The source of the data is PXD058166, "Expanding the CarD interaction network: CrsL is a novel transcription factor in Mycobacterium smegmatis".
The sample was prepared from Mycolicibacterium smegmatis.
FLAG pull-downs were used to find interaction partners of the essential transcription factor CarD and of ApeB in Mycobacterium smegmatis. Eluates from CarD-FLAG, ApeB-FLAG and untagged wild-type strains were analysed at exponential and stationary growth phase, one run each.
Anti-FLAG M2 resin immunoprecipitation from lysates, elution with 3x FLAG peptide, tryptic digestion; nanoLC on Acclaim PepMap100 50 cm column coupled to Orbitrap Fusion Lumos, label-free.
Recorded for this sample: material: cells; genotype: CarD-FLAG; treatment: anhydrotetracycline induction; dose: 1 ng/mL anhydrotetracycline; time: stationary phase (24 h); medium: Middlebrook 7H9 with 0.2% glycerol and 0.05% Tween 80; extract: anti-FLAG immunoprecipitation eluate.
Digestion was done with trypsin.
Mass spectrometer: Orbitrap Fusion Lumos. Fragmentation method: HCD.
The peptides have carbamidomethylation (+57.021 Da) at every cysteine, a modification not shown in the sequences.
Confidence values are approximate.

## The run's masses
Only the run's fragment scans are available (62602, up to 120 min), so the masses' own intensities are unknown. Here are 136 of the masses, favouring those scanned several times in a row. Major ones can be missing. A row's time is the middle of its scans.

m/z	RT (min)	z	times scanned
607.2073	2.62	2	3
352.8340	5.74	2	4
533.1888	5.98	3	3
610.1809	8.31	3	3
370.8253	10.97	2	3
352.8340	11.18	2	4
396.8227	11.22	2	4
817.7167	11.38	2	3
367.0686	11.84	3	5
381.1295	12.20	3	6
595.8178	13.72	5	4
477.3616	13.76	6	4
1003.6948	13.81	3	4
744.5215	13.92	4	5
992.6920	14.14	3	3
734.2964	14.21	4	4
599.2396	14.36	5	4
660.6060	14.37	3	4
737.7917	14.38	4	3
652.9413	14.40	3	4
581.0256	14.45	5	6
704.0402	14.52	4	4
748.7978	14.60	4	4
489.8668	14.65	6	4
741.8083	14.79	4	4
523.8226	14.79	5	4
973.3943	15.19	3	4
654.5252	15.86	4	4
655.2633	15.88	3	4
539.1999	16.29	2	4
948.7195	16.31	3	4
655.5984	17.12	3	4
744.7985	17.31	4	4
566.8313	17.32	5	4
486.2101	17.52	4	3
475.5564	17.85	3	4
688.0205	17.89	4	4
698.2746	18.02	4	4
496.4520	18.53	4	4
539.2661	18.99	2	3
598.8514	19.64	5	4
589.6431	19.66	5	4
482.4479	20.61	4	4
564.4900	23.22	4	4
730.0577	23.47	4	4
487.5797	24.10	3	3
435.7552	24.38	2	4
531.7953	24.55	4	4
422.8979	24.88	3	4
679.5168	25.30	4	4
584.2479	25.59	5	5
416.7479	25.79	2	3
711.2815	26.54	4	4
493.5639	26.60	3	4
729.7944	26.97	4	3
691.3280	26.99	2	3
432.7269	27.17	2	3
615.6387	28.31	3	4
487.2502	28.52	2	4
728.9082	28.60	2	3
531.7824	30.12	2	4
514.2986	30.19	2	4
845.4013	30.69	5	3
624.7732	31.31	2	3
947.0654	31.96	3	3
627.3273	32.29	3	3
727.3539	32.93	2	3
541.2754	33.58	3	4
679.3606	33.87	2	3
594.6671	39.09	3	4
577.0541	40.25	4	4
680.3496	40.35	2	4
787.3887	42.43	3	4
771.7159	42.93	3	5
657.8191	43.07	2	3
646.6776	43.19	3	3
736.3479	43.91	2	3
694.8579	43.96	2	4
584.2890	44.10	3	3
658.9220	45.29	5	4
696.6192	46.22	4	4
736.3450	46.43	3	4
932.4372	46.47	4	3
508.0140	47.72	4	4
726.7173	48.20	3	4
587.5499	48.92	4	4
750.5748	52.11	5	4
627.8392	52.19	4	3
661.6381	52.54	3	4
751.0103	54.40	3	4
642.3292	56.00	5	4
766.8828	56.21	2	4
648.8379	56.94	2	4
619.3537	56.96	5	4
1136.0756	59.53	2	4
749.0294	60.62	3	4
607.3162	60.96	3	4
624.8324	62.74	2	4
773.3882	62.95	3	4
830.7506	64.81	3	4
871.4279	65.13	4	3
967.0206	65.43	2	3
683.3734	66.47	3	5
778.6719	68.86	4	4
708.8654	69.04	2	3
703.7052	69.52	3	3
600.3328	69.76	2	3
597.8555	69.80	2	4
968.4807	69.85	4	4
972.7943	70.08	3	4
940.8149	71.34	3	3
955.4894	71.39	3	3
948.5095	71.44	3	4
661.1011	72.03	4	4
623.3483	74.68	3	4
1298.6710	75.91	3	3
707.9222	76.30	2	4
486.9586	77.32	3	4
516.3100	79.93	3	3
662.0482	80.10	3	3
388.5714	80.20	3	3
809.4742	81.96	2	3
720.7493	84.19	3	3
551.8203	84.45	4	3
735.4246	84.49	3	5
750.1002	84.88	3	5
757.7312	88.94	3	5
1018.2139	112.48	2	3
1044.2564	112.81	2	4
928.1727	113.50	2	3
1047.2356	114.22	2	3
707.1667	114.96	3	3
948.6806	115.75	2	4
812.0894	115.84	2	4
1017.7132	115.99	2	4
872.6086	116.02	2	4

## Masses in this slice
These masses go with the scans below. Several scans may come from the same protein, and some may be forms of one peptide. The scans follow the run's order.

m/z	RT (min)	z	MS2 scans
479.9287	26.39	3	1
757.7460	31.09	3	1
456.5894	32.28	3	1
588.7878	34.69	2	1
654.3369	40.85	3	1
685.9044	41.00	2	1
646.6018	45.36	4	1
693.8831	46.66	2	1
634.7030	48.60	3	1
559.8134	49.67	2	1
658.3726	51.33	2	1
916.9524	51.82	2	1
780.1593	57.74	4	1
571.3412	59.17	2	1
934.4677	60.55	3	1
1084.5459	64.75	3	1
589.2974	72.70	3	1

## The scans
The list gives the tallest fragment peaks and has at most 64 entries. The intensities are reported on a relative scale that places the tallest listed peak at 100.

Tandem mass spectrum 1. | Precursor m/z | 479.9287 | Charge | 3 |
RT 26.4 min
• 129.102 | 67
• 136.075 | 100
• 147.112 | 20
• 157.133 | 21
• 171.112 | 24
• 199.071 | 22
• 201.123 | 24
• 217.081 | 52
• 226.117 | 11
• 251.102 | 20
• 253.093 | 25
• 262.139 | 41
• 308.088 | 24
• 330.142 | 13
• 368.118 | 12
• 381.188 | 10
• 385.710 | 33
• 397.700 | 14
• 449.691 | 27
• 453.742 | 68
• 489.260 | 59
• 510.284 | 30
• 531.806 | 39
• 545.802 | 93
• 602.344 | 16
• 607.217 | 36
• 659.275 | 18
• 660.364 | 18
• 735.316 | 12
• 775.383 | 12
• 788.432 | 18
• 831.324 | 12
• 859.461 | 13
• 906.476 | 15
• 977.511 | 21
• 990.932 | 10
Sequence: IGDQNKHLIAIES
Match confidence: strong, 90%
Protein: Uncharacterized protein (MSMEI_3513, I7GA10)
Fragment ions:
* 171.112 = b2
* 217.081 = y2-H2O
* 453.742 = b8(2+)
* 510.284 = b9(2+)
* 545.802 = b10(2+)
* 602.344 = b11(2+)
* 775.383 = b7-H2O
* 906.476 = b8

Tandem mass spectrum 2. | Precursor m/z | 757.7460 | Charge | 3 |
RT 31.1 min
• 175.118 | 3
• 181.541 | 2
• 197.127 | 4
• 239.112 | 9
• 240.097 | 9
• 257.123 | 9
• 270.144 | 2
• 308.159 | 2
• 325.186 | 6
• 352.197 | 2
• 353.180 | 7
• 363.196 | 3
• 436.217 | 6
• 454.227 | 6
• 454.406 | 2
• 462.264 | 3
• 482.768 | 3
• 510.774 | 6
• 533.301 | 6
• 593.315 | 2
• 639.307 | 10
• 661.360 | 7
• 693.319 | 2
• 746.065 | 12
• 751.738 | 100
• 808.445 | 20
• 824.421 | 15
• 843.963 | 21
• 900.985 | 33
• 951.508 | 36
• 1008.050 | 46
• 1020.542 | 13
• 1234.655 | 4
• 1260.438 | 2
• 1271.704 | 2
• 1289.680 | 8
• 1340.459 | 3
Sequence: QQLTNAAVRPATPVYQAVSTR
Match confidence: very strong, 99%
Protein: Sugar-binding lipoprotein LpqY (lpqY, I7FRI8)
Fragment ions:
* 175.118 = y1
* 197.127 = int PV
* 239.112 = b2-H2O
* 240.097 = b2-NH3
* 257.123 = b2
* 270.144 = int PAT
* 352.197 = b3-H2O
* 353.180 = b3-NH3
* 363.196 = y3
* 454.227 = b4-NH3
* 462.264 = y4
* 482.768 = b9-H2O(2+)
* 510.774 = y9(2+)
* 533.301 = y5
* 639.307 = b6-NH3
* 661.360 = y6
* 751.738 = p-H2O(3+)
* 808.445 = y15(2+)
* 824.421 = y7
* 843.963 = y16(2+)
* 900.985 = y17(2+)
* 951.508 = y18(2+)
* 1008.050 = y19(2+)
* 1020.542 = y9
* 1234.655 = b12-NH3
* 1289.680 = y12

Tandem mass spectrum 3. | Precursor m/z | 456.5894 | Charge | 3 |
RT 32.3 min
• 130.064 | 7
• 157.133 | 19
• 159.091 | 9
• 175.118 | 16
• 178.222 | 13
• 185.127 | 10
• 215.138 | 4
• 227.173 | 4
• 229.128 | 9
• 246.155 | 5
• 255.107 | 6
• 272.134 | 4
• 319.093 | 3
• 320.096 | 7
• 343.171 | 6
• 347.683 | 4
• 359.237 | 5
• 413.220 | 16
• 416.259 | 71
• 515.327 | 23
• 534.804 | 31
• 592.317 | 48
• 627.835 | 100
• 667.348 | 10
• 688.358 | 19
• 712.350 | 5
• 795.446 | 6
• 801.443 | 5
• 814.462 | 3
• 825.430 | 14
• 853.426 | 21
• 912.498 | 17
Sequence: LADRPGGWVGLAR
Match confidence: very strong, 99%
Protein: Uncharacterized protein (MSMEI_3513, I7GA10)
Fragment ions:
* 157.133 = a2
* 159.091 = W immonium
* 175.118 = y1
* 185.127 = b2
* 229.128 = y2-NH3
* 246.155 = y2
* 272.134 = int DR
* 343.171 = int ADR
* 359.237 = y3
* 416.259 = y4
* 515.327 = y5
* 534.804 = y10(2+)
* 592.317 = y11(2+)
* 627.835 = y12(2+)
* 667.348 = b7
* 825.430 = a8
* 853.426 = b8
* 912.498 = y9

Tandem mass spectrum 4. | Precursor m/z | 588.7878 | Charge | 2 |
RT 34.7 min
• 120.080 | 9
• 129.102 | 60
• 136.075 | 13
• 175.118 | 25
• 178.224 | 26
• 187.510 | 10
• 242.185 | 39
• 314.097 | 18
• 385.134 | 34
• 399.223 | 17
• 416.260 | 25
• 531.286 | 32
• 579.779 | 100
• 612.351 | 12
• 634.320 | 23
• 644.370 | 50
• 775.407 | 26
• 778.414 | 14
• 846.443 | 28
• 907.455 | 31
Sequence: QSDAMLDGLAR
Match confidence: very strong, 99%
Protein: Cyclase/dehydrase (MSMEI_1249, I7F808)
Fragment ions:
* 175.118 = y1
* 314.097 = b3-NH3
* 385.134 = b4-NH3
* 399.223 = int LDGL
* 416.260 = y4
* 531.286 = y5
* 579.779 = p-H2O(2+)
* 644.370 = y6
* 775.407 = y7
* 846.443 = y8

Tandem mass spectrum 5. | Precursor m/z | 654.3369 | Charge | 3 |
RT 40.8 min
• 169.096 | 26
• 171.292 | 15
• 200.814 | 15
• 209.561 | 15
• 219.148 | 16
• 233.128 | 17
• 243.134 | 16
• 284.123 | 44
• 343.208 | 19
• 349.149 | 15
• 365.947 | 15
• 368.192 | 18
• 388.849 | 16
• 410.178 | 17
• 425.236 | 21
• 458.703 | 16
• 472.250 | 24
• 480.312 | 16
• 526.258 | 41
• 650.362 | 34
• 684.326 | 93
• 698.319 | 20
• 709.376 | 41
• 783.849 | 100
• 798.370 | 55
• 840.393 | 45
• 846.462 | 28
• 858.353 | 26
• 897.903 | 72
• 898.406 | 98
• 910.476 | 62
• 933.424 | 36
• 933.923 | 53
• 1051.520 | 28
Sequence: KVFGFAPYPGVNPDEPAR
Match confidence: strong, 90%
Protein: Sugar-binding lipoprotein LpqY (lpqY, I7FRI8)
Fragment ions:
* 343.208 = y3
* 368.192 = int PGVN
* 472.250 = y4
* 526.258 = y10(2+)
* 650.362 = b6
* 684.326 = y6
* 798.370 = y7
* 910.476 = b8
* 1051.520 = y10

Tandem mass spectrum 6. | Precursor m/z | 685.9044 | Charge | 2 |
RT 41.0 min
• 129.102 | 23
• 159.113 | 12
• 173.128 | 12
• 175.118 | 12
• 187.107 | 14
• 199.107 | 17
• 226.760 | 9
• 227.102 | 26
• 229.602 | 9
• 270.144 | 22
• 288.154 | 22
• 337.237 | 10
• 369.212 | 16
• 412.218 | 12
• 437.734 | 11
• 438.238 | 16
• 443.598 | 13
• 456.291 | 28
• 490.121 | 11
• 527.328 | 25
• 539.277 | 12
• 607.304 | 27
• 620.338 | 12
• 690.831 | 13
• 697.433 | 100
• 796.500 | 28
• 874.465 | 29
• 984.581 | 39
Sequence: SVTVSTVGLAPAIR
Match confidence: very strong, 99%
Protein: Probable dual-specificity RNA methyltransferase RlmN (rlmN, A0QVE4)
Fragment ions:
* 159.113 = a2
* 175.118 = y1
* 187.107 = b2
* 270.144 = b3-H2O
* 288.154 = b3
* 369.212 = b4-H2O
* 456.291 = y4
* 527.328 = y5
* 697.433 = y7
* 796.500 = y8
* 984.581 = y10

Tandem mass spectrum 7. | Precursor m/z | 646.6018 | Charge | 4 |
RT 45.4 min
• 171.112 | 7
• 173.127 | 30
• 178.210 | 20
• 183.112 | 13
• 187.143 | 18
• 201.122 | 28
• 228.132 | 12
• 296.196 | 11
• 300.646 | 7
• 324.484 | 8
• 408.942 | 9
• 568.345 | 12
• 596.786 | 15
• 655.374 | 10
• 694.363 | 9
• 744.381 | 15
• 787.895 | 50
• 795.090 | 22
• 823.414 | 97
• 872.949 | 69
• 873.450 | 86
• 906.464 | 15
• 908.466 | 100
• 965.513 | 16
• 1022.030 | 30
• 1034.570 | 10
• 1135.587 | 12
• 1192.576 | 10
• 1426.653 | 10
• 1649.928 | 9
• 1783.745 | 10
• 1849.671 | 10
Sequence: VTLGGLNLAVASTSQHKAEAFEAIR
Match confidence: strong, 90%
Protein: Sugar-binding lipoprotein LpqY (lpqY, I7FRI8)
Fragment ions:
* 171.112 = int LG
* 173.127 = a2
* 183.112 = b2-H2O
* 201.122 = b2
* 228.132 = int LN
* 296.196 = b3-H2O
* 655.374 = b7
* 744.381 = y13(2+)
* 787.895 = y14(2+)
* 795.090 = y23(3+)
* 823.414 = y15(2+)
* 872.949 = y16(2+)
* 873.450 = y16(2+)+i
* 906.464 = y8
* 908.466 = y17(2+)
* 1022.030 = y19(2+)
* 1135.587 = y22(2+)

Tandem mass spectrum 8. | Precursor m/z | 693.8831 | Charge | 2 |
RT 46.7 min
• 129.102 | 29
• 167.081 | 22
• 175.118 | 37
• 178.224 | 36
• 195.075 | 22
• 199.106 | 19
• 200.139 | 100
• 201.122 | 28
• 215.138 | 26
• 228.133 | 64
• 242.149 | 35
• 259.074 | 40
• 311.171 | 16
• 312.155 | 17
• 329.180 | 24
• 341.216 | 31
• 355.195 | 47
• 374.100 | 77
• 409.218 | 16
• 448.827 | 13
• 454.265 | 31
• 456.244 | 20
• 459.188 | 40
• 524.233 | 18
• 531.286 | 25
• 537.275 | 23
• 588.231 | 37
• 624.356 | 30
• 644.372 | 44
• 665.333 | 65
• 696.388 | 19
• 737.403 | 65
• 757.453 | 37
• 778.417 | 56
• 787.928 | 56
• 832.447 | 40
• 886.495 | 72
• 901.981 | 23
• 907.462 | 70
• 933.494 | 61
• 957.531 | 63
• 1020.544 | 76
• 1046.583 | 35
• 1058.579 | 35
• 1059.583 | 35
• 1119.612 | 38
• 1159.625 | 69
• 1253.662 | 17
Sequence: NLTTAEILEQVR
Match confidence: very strong, 99%
Protein: Probable dual-specificity RNA methyltransferase RlmN (rlmN, A0QVE4)
Fragment ions:
* 175.118 = y1
* 200.139 = a2
* 228.133 = b2
* 311.171 = b3-H2O
* 312.155 = b3-NH3
* 329.180 = b3
* 531.286 = y4
* 644.372 = y5
* 757.453 = y6
* 886.495 = y7
* 957.531 = y8
* 1058.579 = y9
* 1059.583 = y9+i
* 1159.625 = y10

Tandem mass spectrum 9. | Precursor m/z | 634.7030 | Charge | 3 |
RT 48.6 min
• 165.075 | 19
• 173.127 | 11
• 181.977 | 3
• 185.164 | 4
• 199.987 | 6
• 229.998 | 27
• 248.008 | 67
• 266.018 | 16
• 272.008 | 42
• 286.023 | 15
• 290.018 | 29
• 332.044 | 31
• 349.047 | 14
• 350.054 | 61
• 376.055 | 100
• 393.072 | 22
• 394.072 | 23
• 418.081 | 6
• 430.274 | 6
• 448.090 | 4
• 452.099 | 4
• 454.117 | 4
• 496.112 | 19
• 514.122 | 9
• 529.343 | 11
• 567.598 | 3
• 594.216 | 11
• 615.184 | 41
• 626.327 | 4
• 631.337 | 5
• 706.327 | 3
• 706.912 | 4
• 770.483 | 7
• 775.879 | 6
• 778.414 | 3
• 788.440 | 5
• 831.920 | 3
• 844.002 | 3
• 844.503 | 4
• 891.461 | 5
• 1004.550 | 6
Sequence: SQLGSHPIAIQQLVAIAR
Match confidence: strong, 90%
Protein: ATP binding protein of ABC transporter (MSMEG_1711, A0QT49)
Fragment ions:
* 430.274 = y4
* 529.343 = y5
* 706.912 = y13-NH3(2+)
* 770.483 = y7
* 844.002 = y16(2+)
* 844.503 = y16(2+)+i
* 891.461 = b9
* 1004.550 = b10

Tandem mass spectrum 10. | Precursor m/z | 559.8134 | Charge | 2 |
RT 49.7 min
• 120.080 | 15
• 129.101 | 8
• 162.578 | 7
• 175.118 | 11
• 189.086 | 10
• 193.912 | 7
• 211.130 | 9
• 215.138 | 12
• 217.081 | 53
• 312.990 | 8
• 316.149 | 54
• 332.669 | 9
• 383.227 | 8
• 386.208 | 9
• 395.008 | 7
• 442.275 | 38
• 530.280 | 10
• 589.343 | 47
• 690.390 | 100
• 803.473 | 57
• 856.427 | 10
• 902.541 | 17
Sequence: TDVLTFGPLR
Match confidence: very strong, 99%
Protein: Limonene-1,2-epoxide hydrolase (MSMEI_2632, I7FC36)
Fragment ions:
* 120.080 = F immonium
* 175.118 = y1
* 189.086 = a2
* 215.138 = int LT
* 217.081 = b2
* 316.149 = b3
* 442.275 = y4
* 530.280 = b5
* 589.343 = y5
* 690.390 = y6
* 803.473 = y7
* 902.541 = y8

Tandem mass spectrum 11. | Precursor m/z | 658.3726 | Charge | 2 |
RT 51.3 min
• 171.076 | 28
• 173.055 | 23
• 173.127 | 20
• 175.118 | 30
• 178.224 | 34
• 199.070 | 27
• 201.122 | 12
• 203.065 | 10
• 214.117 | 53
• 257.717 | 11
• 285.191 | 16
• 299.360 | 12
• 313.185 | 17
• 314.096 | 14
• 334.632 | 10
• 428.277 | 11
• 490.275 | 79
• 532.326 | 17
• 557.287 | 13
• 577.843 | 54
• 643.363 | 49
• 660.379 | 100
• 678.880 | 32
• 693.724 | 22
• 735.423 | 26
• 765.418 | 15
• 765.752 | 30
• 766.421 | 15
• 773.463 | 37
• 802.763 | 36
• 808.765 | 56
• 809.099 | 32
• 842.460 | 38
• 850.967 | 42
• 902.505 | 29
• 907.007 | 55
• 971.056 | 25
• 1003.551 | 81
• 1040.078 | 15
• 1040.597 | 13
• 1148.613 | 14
Sequence: AAAVTELGLPAFR
Match confidence: very strong, 99%
Protein: Probable dual-specificity RNA methyltransferase RlmN (rlmN, A0QVE4)
Fragment ions:
* 175.118 = y1
* 214.117 = b3
* 285.191 = a4
* 313.185 = b4
* 490.275 = y4
* 660.379 = y6
* 773.463 = y7
* 902.505 = y8
* 1003.551 = y9

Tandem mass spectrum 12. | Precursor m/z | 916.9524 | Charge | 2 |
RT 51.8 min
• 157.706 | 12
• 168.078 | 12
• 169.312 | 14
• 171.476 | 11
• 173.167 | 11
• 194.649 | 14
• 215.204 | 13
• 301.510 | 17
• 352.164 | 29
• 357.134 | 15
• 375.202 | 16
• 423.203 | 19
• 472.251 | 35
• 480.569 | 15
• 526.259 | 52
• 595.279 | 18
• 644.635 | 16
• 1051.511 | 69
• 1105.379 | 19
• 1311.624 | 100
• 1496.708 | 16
Compared with scan 5, this peptide measures about 128.10 Da lighter. Shared peaks include scan 5's y4, y10 and y10(2+).
Sequence: VFGFAPYPGVNPDEPAR
Match confidence: weak, 60%
Protein: Sugar-binding lipoprotein LpqY (lpqY, I7FRI8), if the peptide is right
Fragment ions:
* 352.164 = int FGF
* 423.203 = int FGFA
* 472.251 = y4
* 526.259 = y10(2+)
* 1051.511 = y10
* 1311.624 = y12

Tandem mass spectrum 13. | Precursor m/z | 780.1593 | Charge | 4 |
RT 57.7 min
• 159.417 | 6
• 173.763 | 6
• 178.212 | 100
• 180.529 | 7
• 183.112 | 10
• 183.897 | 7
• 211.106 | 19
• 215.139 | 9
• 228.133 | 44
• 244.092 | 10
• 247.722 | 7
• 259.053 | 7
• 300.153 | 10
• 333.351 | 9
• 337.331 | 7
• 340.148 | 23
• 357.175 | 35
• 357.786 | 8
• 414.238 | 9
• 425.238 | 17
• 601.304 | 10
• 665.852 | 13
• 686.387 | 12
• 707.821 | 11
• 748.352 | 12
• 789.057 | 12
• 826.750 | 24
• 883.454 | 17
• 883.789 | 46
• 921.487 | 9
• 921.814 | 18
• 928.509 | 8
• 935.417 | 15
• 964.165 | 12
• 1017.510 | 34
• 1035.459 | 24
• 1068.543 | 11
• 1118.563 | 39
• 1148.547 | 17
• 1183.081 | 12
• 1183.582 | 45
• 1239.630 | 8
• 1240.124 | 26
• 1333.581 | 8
Sequence: LNELGLIETTPGRPLVHELTDAGWAVCR
Match confidence: strong, 90%
Protein: Uncharacterized protein (MSMEI_3513, I7GA10)
Fragment ions:
* 211.106 = b2-NH3
* 215.139 = int LT
* 228.133 = b2
* 244.092 = int NE
* 300.153 = int ELG
* 340.148 = b3-NH3
* 357.175 = b3
* 707.821 = y12(2+)
* 748.352 = y6
* 789.057 = y21(3+)
* 826.750 = y22(3+)
* 883.454 = y24(3+)
* 883.789 = y24(3+)+i
* 964.165 = y26(3+)
* 1017.510 = y18(2+)
* 1035.459 = y9
* 1118.563 = y20(2+)
* 1148.547 = y10
* 1183.081 = y21(2+)
* 1239.630 = y22(2+)

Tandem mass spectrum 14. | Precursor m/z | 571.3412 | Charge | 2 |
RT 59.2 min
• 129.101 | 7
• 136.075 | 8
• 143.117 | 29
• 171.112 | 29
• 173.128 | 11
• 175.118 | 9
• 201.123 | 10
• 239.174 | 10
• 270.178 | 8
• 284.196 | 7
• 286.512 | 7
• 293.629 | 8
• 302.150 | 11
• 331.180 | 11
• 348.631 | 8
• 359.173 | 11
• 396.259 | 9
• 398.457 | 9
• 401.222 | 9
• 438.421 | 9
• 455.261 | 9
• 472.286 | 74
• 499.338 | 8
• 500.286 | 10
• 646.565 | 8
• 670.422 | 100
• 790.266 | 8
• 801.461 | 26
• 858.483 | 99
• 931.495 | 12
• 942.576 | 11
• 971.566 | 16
Sequence: GLLGMVVPSLR
Match confidence: very strong, 99%
Protein: Limonene-1,2-epoxide hydrolase (MSMEI_2632, I7FC36)
Fragment ions:
* 143.117 = a2
* 171.112 = b2
* 173.128 = int SL-CO
* 175.118 = y1
* 201.123 = int SL
* 284.196 = b3
* 302.150 = int LGM
* 401.222 = int LGMV
* 455.261 = y4-NH3
* 472.286 = y4
* 670.422 = y6
* 801.461 = y7
* 858.483 = y8
* 971.566 = y9

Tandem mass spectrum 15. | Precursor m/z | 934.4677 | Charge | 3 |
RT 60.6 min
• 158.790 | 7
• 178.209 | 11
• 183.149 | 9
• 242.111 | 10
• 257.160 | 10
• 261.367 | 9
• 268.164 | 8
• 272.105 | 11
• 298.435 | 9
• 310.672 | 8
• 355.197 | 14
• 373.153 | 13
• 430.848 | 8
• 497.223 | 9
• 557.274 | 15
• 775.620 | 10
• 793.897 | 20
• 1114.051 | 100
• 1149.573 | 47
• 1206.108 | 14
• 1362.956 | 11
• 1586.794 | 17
Sequence: MSATLAPISDIDPERTADELTEAVQK
Match confidence: weak, 60%
Protein: Sugar-binding lipoprotein LpqY (lpqY, I7FRI8), if the peptide is right
Fragment ions:
* 257.160 = y2-H2O
* 272.105 = b3-H2O
* 373.153 = b4-H2O
* 557.274 = b6-H2O
* 793.897 = y14(2+)
* 1114.051 = y20(2+)
* 1149.573 = y21(2+)
* 1206.108 = y22(2+)
* 1586.794 = y14

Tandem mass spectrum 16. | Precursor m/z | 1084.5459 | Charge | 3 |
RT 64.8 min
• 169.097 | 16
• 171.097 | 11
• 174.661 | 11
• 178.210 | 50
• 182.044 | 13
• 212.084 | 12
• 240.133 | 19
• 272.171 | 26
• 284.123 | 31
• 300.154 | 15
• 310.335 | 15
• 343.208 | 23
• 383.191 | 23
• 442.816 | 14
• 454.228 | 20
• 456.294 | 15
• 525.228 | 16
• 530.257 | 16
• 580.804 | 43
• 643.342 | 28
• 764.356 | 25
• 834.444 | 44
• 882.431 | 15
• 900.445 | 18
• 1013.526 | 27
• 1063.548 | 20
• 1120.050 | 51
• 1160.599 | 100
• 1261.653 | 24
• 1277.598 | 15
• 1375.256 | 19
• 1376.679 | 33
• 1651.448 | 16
Sequence: ADLAPADVFLPGDSPAPAAVDTPGTASGYALAPR
Match confidence: strong, 90%
Protein: Uncharacterized protein (MSMEI_3513, I7GA10)
Fragment ions:
* 169.097 = int AP
* 240.133 = int APA
* 272.171 = y2
* 284.123 = int PAD
* 300.154 = b3
* 343.208 = y3
* 383.191 = int PADV
* 454.228 = int PAAVD
* 456.294 = y4
* 525.228 = int PGDSPA
* 530.257 = int PADVF
* 580.804 = y12(2+)
* 643.342 = int PADVFL
* 834.444 = y8
* 882.431 = b9-H2O
* 900.445 = b9
* 1013.526 = b10
* 1063.548 = y11
* 1120.050 = y24(2+)
* 1160.599 = y12
* 1261.653 = y13
* 1376.679 = y14

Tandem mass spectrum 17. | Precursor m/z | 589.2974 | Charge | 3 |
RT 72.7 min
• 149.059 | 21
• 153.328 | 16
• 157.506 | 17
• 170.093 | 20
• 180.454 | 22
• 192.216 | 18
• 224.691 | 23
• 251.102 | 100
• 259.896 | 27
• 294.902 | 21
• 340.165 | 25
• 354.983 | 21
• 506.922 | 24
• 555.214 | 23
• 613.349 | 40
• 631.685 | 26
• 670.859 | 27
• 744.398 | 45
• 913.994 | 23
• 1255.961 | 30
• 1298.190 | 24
Sequence: DYFDYLDIFKATVR
Match confidence: weak, 60%
Protein: Limonene-1,2-epoxide hydrolase (MSMEI_2632, I7FC36), if the peptide is right
Fragment ions:
* 251.102 = a2
* 613.349 = y10(2+)
* 670.859 = y11(2+)
* 744.398 = y12(2+)

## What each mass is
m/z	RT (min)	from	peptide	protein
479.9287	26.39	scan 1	IGDQNKHLIAIES	Uncharacterized protein (I7GA10)
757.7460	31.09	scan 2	QQLTNAAVRPATPVYQAVSTR	lpqY
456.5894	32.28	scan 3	LADRPGGWVGLAR	Uncharacterized protein (I7GA10)
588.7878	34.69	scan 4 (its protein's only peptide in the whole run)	QSDAMLDGLAR	Cyclase/dehydrase (I7F808) (rests on one peptide)
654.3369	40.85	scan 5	KVFGFAPYPGVNPDEPAR	lpqY
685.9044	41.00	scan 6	SVTVSTVGLAPAIR	rlmN
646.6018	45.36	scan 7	VTLGGLNLAVASTSQHKAEAFEAIR	lpqY
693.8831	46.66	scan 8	NLTTAEILEQVR	rlmN
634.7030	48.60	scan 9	SQLGSHPIAIQQLVAIAR	ATP binding protein of ABC transporter (A0QT49)
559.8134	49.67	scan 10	TDVLTFGPLR	Limonene-1,2-epoxide hydrolase (I7FC36)
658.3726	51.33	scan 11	AAAVTELGLPAFR	rlmN
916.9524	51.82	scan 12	VFGFAPYPGVNPDEPAR (uncertain)	lpqY, if the peptide is right
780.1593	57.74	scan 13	LNELGLIETTPGRPLVHELTDAGWAVCR	Uncharacterized protein (I7GA10)
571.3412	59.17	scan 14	GLLGMVVPSLR	Limonene-1,2-epoxide hydrolase (I7FC36)
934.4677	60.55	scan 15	MSATLAPISDIDPERTADELTEAVQK (uncertain)	lpqY, if the peptide is right
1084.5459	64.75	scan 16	ADLAPADVFLPGDSPAPAAVDTPGTASGYALAPR	Uncharacterized protein (I7GA10)
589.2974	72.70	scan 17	DYFDYLDIFKATVR (uncertain)	Limonene-1,2-epoxide hydrolase (I7FC36), if the peptide is right

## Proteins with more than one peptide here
- Scans 1, 3, 13 and 16: 4 peptides of Uncharacterized protein (MSMEI_3513, I7GA10). These scans cover residues 86-113, 145-178, 190-202 and 250-262 of its 262 residues.
- Scans 2, 5 and 7: 3 peptides of Sugar-binding lipoprotein LpqY (lpqY, I7FRI8). These scans cover residues 332-374 and 416-436 of its 471 residues. Scans 12 and 15 may belong here too.
- Scans 6, 8 and 11: 3 peptides of Probable dual-specificity RNA methyltransferase RlmN (rlmN, A0QVE4). These scans cover residues 28-40, 143-154 and 216-229 of its 372 residues.
- Scans 10 and 14: 2 peptides of Limonene-1,2-epoxide hydrolase (MSMEI_2632, I7FC36). These scans cover residues 85-94 and 129-139 of its 142 residues. Scan 17 may belong here too.